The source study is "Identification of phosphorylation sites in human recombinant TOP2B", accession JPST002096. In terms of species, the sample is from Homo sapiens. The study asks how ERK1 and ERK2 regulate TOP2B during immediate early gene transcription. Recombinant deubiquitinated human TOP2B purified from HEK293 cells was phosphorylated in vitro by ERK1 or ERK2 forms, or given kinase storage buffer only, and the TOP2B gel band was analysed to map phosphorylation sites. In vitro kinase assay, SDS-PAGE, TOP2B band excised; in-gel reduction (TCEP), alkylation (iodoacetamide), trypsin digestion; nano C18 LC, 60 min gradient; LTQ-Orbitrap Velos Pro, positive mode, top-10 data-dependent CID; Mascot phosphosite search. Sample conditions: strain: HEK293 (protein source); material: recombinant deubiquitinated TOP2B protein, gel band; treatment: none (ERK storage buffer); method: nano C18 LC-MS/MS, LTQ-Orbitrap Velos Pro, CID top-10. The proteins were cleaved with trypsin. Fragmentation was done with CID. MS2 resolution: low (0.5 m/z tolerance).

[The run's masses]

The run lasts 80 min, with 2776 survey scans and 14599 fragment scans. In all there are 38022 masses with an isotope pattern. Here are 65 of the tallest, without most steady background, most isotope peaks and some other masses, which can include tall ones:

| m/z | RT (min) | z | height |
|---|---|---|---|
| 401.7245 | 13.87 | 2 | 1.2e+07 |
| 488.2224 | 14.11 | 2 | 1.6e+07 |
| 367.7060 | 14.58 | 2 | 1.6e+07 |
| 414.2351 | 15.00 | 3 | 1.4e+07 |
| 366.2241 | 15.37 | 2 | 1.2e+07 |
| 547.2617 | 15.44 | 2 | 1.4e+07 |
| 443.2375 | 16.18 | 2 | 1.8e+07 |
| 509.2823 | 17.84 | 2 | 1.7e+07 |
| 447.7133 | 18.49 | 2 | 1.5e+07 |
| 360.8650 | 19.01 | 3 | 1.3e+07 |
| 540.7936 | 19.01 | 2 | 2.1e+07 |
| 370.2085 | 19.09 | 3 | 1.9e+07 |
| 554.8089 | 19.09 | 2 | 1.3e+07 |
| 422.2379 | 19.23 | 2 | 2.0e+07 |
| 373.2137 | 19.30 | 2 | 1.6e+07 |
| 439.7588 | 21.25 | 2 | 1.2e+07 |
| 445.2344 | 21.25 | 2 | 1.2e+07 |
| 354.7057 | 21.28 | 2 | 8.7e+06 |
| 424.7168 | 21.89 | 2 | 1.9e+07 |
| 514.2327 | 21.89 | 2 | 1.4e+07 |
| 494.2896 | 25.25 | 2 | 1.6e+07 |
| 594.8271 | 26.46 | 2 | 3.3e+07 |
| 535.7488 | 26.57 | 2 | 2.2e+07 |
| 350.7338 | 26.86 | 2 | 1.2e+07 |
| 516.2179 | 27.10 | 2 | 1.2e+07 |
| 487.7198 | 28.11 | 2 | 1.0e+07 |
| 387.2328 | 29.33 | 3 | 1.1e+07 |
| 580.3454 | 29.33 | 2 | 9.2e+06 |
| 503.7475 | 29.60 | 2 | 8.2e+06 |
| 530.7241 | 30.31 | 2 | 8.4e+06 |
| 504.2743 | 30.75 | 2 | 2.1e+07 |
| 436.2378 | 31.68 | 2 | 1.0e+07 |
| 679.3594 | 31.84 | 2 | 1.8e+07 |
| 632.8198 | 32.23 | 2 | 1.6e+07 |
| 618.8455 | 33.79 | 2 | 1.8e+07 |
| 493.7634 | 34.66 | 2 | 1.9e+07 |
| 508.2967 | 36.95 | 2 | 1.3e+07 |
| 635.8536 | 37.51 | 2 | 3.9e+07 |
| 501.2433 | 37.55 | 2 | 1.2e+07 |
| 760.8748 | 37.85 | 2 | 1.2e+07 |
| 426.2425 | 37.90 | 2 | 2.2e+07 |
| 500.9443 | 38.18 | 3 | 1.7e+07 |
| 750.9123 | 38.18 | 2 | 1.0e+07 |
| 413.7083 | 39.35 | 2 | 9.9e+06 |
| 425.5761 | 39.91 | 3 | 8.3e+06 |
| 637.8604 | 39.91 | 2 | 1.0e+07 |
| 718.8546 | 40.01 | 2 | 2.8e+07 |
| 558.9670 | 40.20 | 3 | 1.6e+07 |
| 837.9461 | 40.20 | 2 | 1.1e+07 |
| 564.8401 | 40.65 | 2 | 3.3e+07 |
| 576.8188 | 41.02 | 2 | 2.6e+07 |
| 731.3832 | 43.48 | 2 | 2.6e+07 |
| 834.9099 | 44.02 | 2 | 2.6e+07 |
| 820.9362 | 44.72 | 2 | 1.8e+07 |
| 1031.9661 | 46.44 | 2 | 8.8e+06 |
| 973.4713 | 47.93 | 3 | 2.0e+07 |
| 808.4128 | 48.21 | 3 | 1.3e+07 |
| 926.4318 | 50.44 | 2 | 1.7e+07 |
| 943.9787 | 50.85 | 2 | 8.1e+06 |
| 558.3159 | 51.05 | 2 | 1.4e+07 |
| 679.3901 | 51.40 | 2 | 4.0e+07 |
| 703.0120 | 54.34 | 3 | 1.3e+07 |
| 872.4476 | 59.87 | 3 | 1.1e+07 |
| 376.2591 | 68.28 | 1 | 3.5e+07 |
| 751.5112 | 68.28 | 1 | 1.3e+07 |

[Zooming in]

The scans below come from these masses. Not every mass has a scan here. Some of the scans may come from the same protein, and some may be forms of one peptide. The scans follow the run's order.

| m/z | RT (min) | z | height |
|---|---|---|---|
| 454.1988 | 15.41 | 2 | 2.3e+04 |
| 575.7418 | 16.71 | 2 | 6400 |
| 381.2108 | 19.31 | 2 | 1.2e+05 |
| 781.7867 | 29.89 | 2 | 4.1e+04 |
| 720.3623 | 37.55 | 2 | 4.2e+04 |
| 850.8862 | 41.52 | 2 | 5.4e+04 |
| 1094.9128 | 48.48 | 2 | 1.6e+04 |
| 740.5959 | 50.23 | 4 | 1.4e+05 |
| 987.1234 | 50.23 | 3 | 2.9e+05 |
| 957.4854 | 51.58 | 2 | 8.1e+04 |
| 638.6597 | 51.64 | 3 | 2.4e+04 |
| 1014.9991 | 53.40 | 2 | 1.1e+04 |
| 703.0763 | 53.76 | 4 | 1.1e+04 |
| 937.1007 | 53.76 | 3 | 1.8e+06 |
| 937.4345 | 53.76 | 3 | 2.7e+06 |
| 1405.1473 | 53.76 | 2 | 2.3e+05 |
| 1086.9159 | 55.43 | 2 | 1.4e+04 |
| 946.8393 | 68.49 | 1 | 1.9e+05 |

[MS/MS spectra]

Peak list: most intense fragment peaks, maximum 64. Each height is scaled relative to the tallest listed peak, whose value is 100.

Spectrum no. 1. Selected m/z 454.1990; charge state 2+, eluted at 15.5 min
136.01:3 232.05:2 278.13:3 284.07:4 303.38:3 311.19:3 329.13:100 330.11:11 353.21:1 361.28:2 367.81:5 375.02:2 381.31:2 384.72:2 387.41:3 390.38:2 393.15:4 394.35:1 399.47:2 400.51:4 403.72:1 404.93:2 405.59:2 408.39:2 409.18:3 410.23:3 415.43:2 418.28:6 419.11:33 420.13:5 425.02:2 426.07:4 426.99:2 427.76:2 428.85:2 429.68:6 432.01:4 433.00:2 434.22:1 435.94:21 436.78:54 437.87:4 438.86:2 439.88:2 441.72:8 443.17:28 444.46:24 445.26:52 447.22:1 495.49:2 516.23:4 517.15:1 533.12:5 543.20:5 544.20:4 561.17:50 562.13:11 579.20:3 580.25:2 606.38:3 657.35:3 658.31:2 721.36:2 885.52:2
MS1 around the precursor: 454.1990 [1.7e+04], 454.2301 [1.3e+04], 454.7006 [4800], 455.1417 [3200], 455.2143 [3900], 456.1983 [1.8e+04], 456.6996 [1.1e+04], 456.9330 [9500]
Proposed sequence: EGDYNPGR
Chance of being right: 99%
Ions assigned:
imm(Y) 136.01
y_2 232.05
b_3-H2O 284.07
y_3-H2O 311.19
y_3 329.13
y_6^2 361.28
y_4 443.17
parent-H2O^2 445.26
b_5-H2O 561.17
b_5 579.20
y_5 606.38

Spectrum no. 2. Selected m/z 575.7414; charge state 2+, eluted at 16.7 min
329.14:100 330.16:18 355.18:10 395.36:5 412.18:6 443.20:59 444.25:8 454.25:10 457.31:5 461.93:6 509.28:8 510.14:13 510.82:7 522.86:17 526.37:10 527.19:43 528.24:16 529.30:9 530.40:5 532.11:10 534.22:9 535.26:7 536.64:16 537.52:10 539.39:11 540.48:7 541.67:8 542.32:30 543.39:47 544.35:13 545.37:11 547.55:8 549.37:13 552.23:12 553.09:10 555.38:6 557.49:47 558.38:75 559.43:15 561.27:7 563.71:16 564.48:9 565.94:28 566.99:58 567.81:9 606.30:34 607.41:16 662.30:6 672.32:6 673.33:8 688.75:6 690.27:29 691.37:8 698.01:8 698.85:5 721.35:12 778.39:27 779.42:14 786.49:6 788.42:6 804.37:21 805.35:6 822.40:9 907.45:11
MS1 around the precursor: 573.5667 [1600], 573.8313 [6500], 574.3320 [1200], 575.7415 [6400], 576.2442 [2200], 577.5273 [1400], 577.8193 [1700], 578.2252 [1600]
Against scan 1, this peptide measures about 243.08 Da heavier. Recurring here: that scan's y_3, y_4 and y_5. Shifted by that mass: scan 1's b_5 to 822.40 (b_7 here).
Proposed sequence: ENEGDYNPGR
Chance of being right: 99%
Ions assigned:
y_3 329.14
b_3-H2O 355.18
b_4-H2O 412.18
y_4 443.20
y_4 iso1 444.25
y_8^2 454.25
b_5-H2O 527.19
b_5-H2O iso1 528.24
parent-H2O^2 566.99
y_5 606.30
y_5 iso1 607.41
b_6-H2O 690.27
y_6 721.35
y_7 778.39
y_7 iso1 779.42
b_7-H2O 804.37
b_7 822.40
y_8 907.45

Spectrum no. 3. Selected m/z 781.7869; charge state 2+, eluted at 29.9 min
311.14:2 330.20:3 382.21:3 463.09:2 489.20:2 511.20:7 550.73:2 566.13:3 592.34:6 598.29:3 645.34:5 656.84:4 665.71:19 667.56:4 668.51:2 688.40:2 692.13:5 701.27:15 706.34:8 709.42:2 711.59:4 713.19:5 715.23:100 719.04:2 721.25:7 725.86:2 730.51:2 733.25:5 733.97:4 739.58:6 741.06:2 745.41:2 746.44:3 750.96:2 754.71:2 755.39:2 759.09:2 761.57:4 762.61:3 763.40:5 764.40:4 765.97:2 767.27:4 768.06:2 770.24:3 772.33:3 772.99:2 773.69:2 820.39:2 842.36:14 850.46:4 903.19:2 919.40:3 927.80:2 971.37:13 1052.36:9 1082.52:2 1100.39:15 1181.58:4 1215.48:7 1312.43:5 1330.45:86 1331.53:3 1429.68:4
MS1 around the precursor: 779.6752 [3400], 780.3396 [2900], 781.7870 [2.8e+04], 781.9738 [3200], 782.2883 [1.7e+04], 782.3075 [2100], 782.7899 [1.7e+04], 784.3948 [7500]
Proposed sequence: YFAESDEEEDDVD
Chance of being right: 99%
Ions assigned:
b_2 311.14
y_3-H2O 330.20
b_3 382.21
y_4 463.09
b_4 511.20
y_5 592.34
b_5 598.29
b_6 713.19
y_6 721.25
b_7 842.36
b_8 971.37
y_9 1052.36
b_9 1100.39
b_10 1215.48
b_11-H2O 1312.43
b_11 1330.45
b_11 iso1 1331.53
b_12 1429.68

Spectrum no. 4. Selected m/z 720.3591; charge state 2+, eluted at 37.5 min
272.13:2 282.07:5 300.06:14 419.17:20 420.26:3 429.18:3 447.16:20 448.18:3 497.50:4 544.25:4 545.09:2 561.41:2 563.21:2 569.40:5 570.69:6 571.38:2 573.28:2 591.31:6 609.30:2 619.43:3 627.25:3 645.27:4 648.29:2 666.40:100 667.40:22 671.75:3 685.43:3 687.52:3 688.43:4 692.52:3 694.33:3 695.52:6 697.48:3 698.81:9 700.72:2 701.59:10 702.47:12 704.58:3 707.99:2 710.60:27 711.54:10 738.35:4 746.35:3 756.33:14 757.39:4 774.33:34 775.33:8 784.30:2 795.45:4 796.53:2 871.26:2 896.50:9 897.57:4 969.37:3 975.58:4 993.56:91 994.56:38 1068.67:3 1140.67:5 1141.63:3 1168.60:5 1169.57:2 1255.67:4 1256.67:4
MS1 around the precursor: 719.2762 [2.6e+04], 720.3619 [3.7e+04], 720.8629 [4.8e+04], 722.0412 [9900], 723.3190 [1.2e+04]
Proposed sequence: PSDFPTEPPSLPR
Chance of being right: 99%
Ions assigned:
b_3-H2O 282.07
b_3 300.06
a_4 419.17
b_4-H2O 429.18
b_4 447.16
b_4 iso1 448.18
b_5 544.25
b_5 iso1 545.09
y_5 569.40
b_6-H2O 627.25
b_6 645.27
y_6 666.40
y_6 iso1 667.40
a_7 746.35
b_7-H2O 756.33
b_7-H2O iso1 757.39
b_7 774.33
b_7 iso1 775.33
y_7 795.45
y_7 iso1 796.53
y_8 896.50
y_8 iso1 897.57
y_9-H2O 975.58
y_9 993.56
y_9 iso1 994.56
b_11 1168.60
b_11 iso1 1169.57
y_11 1255.67
y_11 iso1 1256.67

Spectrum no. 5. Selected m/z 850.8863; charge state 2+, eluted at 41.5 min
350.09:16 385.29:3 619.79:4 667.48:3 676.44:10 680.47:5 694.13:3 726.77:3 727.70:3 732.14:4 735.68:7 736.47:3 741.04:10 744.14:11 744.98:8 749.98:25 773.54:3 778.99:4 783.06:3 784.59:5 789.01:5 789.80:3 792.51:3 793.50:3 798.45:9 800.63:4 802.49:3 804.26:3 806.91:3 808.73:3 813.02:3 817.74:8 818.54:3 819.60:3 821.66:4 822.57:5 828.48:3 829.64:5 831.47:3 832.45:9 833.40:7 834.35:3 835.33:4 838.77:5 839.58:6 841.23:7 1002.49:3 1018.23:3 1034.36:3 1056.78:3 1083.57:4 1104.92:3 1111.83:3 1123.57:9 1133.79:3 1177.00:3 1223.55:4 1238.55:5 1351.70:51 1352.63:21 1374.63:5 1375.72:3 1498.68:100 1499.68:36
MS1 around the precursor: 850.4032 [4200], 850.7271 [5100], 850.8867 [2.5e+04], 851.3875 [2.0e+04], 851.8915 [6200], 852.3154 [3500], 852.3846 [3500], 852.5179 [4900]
Proposed sequence: KTSFDQDSDVDIFPS
Chance of being right: 99%
Ions assigned:
y_3 350.09
b_12^2 676.44
b_13-H2O^2 741.04
b_13^2 749.98
y_7 792.51
b_14^2 798.45
b_10 1123.57
b_11 1238.55
b_12 1351.70
b_12 iso1 1352.63
b_13 1498.68
b_13 iso1 1499.68

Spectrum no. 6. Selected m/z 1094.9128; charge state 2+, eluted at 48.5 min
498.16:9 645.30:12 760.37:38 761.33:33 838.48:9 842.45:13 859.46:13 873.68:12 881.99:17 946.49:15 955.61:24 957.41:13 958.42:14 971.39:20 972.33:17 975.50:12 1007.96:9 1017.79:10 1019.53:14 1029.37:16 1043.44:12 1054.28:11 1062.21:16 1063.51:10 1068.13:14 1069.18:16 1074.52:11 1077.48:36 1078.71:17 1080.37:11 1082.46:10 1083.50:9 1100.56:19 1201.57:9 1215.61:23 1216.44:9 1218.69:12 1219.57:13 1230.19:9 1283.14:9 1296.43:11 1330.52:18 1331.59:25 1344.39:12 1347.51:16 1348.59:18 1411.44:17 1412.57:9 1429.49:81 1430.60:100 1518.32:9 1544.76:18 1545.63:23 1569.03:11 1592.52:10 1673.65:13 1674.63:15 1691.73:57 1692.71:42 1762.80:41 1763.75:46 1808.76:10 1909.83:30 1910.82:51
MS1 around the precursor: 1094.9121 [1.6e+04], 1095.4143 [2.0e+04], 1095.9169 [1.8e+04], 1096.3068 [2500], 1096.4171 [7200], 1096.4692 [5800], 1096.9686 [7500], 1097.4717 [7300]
Against scan 3, the neutral mass is about 626.25 Da heavier. Shared peaks include that scan's b_7, b_8, b_9, b_10, b_11 and b_12. Shifted by that mass: scan 3's y_5 to 1218.69 (y_10 here), y_6 to 1347.51 (y_11 here).
Proposed sequence: YFAESDEEEDDVDFAM(ox)FN
Chance of being right: 99%
Ions assigned:
y_5 645.30
y_6 760.37
b_7 842.45
y_7 859.46
y_8-NH3 957.41
b_8 971.39
b_9-H2O 1082.46
b_9 1100.56
y_10-NH3 1201.57
b_10 1215.61
b_10 iso1 1216.44
y_10 1218.69
b_11 1330.52
y_11 1347.51
b_12 1429.49
b_13 1544.76
b_14-H2O 1673.65
b_14 1691.73
b_14 iso1 1692.71
b_15 1762.80
b_15 iso1 1763.75
b_16 1909.83

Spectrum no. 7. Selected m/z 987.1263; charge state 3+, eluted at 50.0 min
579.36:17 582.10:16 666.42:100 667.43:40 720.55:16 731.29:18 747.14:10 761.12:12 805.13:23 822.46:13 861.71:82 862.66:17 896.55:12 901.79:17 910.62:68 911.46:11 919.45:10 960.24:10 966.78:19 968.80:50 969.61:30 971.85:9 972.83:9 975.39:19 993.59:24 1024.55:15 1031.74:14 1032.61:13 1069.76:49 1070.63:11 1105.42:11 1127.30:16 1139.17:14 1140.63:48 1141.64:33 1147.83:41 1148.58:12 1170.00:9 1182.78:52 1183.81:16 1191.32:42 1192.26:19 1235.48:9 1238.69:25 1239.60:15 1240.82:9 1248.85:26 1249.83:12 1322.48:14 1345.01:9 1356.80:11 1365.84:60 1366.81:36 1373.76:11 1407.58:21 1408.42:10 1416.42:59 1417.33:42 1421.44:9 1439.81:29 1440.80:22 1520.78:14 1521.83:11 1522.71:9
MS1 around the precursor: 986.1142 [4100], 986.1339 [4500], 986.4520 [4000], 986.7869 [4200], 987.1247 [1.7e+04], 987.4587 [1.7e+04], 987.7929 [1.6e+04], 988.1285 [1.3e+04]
Relative to scan 4, this peptide measures about 1519.65 Da heavier. The peaks in common include that scan's y_6, y_8 and y_9.
Proposed sequence: KTSFDQDSDVDIFPSDFPTEPPSLPR plus a sodium ion in place of a proton (+21.982 Da), site not determined
Chance of being right: 90%
Ions assigned:
b_5 579.36
y_6 666.42
y_6 iso1 667.43
y_13^2 720.55
b_13^2 761.12
b_7 822.46
y_8 896.55
b_16^2 910.62
y_17^2 968.80
y_9 993.59
b_9 1024.55
y_19^2 1069.76
b_10-H2O 1105.42
y_20^2 1127.30
y_10 1140.63
y_10 iso1 1141.64
b_20^2 1147.83
y_21^2 1191.32
y_11-NH3 1238.69
y_11-NH3 iso1 1239.60
y_22^2 1248.85
y_23^2 1322.48
b_24^2 1345.01
y_24^2 1365.84
b_12 1373.76
y_25^2 1416.42
y_13 1439.81
y_13 iso1 1440.80
b_13 1520.78
b_13 iso1 1521.83

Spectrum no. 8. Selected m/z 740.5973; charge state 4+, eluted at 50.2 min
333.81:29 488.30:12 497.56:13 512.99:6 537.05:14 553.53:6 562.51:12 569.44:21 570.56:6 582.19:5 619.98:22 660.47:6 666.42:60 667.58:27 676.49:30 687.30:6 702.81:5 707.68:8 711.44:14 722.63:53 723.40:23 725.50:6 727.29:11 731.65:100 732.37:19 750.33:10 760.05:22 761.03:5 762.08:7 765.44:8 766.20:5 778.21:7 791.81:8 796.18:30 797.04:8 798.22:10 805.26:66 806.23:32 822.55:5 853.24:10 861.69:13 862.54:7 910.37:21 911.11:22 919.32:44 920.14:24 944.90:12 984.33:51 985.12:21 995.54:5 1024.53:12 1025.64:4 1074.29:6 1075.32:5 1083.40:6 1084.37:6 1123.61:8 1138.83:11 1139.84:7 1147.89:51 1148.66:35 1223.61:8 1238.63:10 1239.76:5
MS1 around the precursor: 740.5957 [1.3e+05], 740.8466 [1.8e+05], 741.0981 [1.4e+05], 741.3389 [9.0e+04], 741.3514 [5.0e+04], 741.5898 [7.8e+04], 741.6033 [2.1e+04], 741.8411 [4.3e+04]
The same neutral mass as scan 7, in a different charge state and at about the same time. A modification may sit on another residue here, which would move the fragments between the two sites. Shared peaks include that scan's b_7, b_9, b_20^2 and y_6.
Proposed sequence: KTSFDQDSDVDIFPSDFPTEPPSLPR and a sodium ion in place of a proton (+21.982 Da), position not fixed by the fragments
Chance of being right: 90%
Ions assigned:
y_6^2 333.81
y_9^2 497.56
b_9^2 512.99
b_10^2 562.51
y_5 569.44
y_5 iso1 570.56
b_11^2 619.98
y_6 666.42
y_6 iso1 667.58
b_12^2 676.49
y_13^2 731.65
b_13^2 750.33
b_14^2 798.22
y_14^2 805.26
b_7 822.55
y_15^2 861.69
y_16^2 919.32
b_17^2 984.33
b_9 1024.53
b_9 iso1 1025.64
b_20^2 1147.89
b_11 1238.63
b_11 iso1 1239.76

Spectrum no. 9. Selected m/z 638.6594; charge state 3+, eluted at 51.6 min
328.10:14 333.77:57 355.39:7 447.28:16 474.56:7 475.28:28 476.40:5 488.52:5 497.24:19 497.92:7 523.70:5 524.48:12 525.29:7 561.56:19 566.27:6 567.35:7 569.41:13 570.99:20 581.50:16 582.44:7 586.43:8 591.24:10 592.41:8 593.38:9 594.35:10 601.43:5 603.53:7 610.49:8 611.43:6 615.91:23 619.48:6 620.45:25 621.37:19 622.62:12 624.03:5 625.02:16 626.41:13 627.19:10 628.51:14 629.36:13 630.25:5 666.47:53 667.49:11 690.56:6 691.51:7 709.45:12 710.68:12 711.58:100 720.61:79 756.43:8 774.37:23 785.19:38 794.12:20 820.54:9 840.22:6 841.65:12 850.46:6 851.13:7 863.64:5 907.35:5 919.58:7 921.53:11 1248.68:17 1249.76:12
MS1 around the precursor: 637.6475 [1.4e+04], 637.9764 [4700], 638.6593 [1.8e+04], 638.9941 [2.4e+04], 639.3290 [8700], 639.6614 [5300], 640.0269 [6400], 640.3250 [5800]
Compared with scan 4, the neutral mass is about 474.25 Da heavier. Shared peaks include scan 4's y_5 and y_6. Moved by the same mass: scan 4's b_3 to 774.37 (b_7 here), b_4 to 921.53 (b_8 here), b_7 to 1248.68 (b_11 here).
Proposed sequence: VDIFPSDFPTEPPSLPR
Chance of being right: 99%
Ions assigned:
b_3 328.10
y_6^2 333.77
a_4 447.28
b_4 475.28
b_4 iso1 476.40
y_9^2 497.24
y_5 569.41
y_10^2 570.99
b_11-H2O^2 615.91
y_11-H2O^2 619.48
b_11^2 625.02
y_11^2 628.51
y_6 666.47
y_6 iso1 667.49
y_13-H2O^2 711.58
y_13^2 720.61
b_7 774.37
y_14-H2O^2 785.19
y_14^2 794.12
y_15-H2O^2 841.65
y_15^2 850.46
b_8 921.53
b_11 1248.68
b_11 iso1 1249.76

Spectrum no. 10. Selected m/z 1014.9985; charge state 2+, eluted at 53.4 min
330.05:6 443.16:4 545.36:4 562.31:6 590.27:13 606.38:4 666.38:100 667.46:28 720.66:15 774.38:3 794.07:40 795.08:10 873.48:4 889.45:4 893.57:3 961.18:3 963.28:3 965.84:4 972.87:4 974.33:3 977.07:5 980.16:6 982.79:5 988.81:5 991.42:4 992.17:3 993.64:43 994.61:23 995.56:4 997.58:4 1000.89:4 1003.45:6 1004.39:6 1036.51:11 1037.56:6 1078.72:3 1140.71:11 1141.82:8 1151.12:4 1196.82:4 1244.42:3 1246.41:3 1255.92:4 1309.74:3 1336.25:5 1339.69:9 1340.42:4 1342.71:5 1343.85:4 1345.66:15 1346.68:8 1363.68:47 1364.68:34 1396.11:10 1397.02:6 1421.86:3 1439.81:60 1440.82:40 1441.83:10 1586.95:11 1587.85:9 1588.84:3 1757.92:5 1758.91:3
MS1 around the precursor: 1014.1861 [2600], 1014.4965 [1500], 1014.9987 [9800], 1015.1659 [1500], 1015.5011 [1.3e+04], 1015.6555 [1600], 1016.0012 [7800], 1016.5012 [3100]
Against scan 9, this peptide measures about 115.03 Da heavier. Recurring here: scan 9's y_6, y_13^2 and y_14^2. Shifted by that mass: that scan's b_3 to 443.16 (b_4 here), b_4 to 590.27 (b_5 here), b_7 to 889.45 (b_8 here), b_8 to 1036.51 (b_9 here), b_11 to 1363.68 (b_12 here).
Proposed sequence: DVDIFPSDFPTEPPSLPR
Chance of being right: 99%
Ions assigned:
b_3 330.05
b_4 443.16
a_5 562.31
b_5 590.27
y_6 666.38
y_6 iso1 667.46
y_13^2 720.66
b_7 774.38
y_14^2 794.07
b_8 889.45
y_9 993.64
y_9 iso1 994.61
b_9 1036.51
b_9 iso1 1037.56
y_10 1140.71
y_10 iso1 1141.82
y_12 1342.71
y_12 iso1 1343.85
b_12-H2O 1345.66
b_12-H2O iso1 1346.68
b_12 1363.68
b_12 iso1 1364.68
y_13-H2O 1421.86
y_13 1439.81
y_13 iso1 1440.82
y_14 1586.95
y_14 iso1 1587.85
b_16 1757.92
b_16 iso1 1758.91

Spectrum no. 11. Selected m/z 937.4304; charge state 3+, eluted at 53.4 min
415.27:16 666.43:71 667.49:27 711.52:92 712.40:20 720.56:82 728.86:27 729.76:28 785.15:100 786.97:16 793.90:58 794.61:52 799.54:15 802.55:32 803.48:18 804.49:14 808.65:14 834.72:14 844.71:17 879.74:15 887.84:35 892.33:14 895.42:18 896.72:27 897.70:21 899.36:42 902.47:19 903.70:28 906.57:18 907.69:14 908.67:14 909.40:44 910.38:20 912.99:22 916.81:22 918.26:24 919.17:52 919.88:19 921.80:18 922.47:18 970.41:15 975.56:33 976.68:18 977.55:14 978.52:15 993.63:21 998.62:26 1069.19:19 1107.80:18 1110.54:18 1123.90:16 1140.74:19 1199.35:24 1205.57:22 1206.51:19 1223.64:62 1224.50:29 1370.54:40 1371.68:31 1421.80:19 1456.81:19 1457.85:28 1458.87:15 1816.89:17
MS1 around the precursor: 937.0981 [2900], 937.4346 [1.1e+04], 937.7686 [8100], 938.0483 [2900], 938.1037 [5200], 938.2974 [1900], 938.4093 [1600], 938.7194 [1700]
Proposed sequence: TSFDQDSDVDIFPSDFPTEPPSLPR selected as M+1
Chance of being right: 90%
Ions assigned:
y_6 666.43
y_6 iso1 667.49
y_13-H2O^2 711.52
y_13^2 720.56
y_14-H2O^2 785.15
y_14^2 793.90
y_8 896.72
b_9-NH3 978.52
y_9 993.63
b_10 1110.54
y_10 1140.74
b_11-H2O 1205.57
b_11-H2O iso1 1206.51
b_11 1223.64
b_11 iso1 1224.50
b_12 1370.54
b_12 iso1 1371.68
b_16 1816.89

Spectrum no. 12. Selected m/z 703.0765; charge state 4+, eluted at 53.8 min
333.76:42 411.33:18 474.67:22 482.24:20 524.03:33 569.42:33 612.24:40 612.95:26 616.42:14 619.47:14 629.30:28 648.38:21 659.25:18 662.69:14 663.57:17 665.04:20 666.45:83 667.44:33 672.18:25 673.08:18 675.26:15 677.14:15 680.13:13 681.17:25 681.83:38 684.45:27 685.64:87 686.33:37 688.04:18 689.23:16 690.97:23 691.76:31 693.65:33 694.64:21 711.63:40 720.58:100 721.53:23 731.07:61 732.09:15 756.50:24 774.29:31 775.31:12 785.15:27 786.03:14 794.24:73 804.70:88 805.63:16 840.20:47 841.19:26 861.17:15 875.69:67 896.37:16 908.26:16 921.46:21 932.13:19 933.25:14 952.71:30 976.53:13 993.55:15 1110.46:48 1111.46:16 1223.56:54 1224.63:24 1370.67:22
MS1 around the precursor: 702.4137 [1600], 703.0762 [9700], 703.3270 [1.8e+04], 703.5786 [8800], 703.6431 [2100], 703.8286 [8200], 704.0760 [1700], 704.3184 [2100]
Compared with scan 10, the neutral mass is about 780.29 Da heavier. Shared peaks include that scan's y_6, y_9, y_13^2 and y_14^2. Moved by the same mass: scan 10's b_3 to 1110.46 (b_10 here), b_4 to 1223.56 (b_11 here), b_5 to 1370.67 (b_12 here).
Proposed sequence: TSFDQDSDVDIFPSDFPTEPPSLPR
Chance of being right: 90%
Ions assigned:
y_6^2 333.76
y_5 569.42
y_6-H2O 648.38
y_6 666.45
y_6 iso1 667.44
y_12^2 672.18
b_12^2 685.64
y_13^2 720.58
y_14-H2O^2 785.15
y_14^2 794.24
b_8 or y_8 896.37
y_16^2 908.26
y_9-NH3 976.53
y_9 993.55
b_10 1110.46
b_10 iso1 1111.46
b_11 1223.56
b_11 iso1 1224.63
b_12 1370.67

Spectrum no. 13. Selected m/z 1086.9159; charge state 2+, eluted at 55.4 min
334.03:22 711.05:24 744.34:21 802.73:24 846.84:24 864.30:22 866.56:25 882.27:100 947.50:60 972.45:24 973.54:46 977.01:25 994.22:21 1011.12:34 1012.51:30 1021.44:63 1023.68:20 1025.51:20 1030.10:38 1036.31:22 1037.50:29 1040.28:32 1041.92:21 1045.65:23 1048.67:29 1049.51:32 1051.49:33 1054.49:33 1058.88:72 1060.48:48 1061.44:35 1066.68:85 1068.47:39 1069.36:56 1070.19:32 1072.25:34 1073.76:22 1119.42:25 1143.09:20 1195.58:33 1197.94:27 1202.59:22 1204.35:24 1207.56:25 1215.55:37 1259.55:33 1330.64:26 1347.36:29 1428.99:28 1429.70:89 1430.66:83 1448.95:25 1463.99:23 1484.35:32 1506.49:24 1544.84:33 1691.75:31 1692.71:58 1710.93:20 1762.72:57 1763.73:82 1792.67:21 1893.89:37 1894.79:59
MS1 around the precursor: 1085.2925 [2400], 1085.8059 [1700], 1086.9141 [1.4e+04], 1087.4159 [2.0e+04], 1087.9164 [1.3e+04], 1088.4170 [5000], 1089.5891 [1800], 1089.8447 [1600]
Compared with scan 6, the neutral mass is about 15.99 Da lighter. The peaks in common include scan 6's b_10, b_11, b_12, b_13, b_14 and b_15. Moved by the same mass: scan 6's b_16 to 1893.89, y_6 to 744.34, y_10 to 1202.59.
Proposed sequence: YFAESDEEEDDVDFAMFN
Chance of being right: 90%
Ions assigned:
y_6 744.34
y_9 1073.76
y_10 1202.59
b_10 1215.55
b_11 1330.64
b_12 1429.70
b_12 iso1 1430.66
b_13 1544.84
b_14 1691.75
b_15 1762.72
b_16 1893.89

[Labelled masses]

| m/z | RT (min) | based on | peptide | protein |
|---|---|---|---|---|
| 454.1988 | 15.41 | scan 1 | EGDYNPGR | TOP2B |
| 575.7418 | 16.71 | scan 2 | ENEGDYNPGR | TOP2B |
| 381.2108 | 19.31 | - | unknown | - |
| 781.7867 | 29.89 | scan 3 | YFAESDEEEDDVD | TOP2B |
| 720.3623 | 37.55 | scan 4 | PSDFPTEPPSLPR | TOP2B |
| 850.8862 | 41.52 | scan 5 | KTSFDQDSDVDIFPS | TOP2B |
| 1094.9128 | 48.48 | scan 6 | YFAESDEEEDDVDFAM(ox)FN | TOP2B |
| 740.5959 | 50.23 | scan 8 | KTSFDQDSDVDIFPSDFPTEPPSLPR with a sodium ion in place of a proton (+21.982 Da) (unlocalised) | TOP2B |
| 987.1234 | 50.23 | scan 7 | KTSFDQDSDVDIFPSDFPTEPPSLPR, carrying a sodium ion in place of a proton (+21.982 Da) at an undetermined site | TOP2B |
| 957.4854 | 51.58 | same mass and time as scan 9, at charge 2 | VDIFPSDFPTEPPSLPR | TOP2B |
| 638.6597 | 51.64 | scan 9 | VDIFPSDFPTEPPSLPR | TOP2B |
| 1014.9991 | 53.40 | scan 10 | DVDIFPSDFPTEPPSLPR | TOP2B |
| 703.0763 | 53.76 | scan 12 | TSFDQDSDVDIFPSDFPTEPPSLPR | TOP2B |
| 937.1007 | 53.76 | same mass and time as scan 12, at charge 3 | TSFDQDSDVDIFPSDFPTEPPSLPR | TOP2B |
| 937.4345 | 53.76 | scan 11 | TSFDQDSDVDIFPSDFPTEPPSLPR selected as M+1 | TOP2B |
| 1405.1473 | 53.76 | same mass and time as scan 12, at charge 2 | TSFDQDSDVDIFPSDFPTEPPSLPR | TOP2B |
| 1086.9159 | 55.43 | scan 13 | YFAESDEEEDDVDFAMFN | TOP2B |
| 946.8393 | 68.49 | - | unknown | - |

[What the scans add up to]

- Scans 1, 2, 3, 4, 5, 6, 7, 8, 9, 10, 11, 12 and 13: 10 peptides of DNA topoisomerase 2-beta (TOP2B, Q02880). These scans cover residues 1553-1562, 1574-1599 and 1609-1626 of its 1626 residues.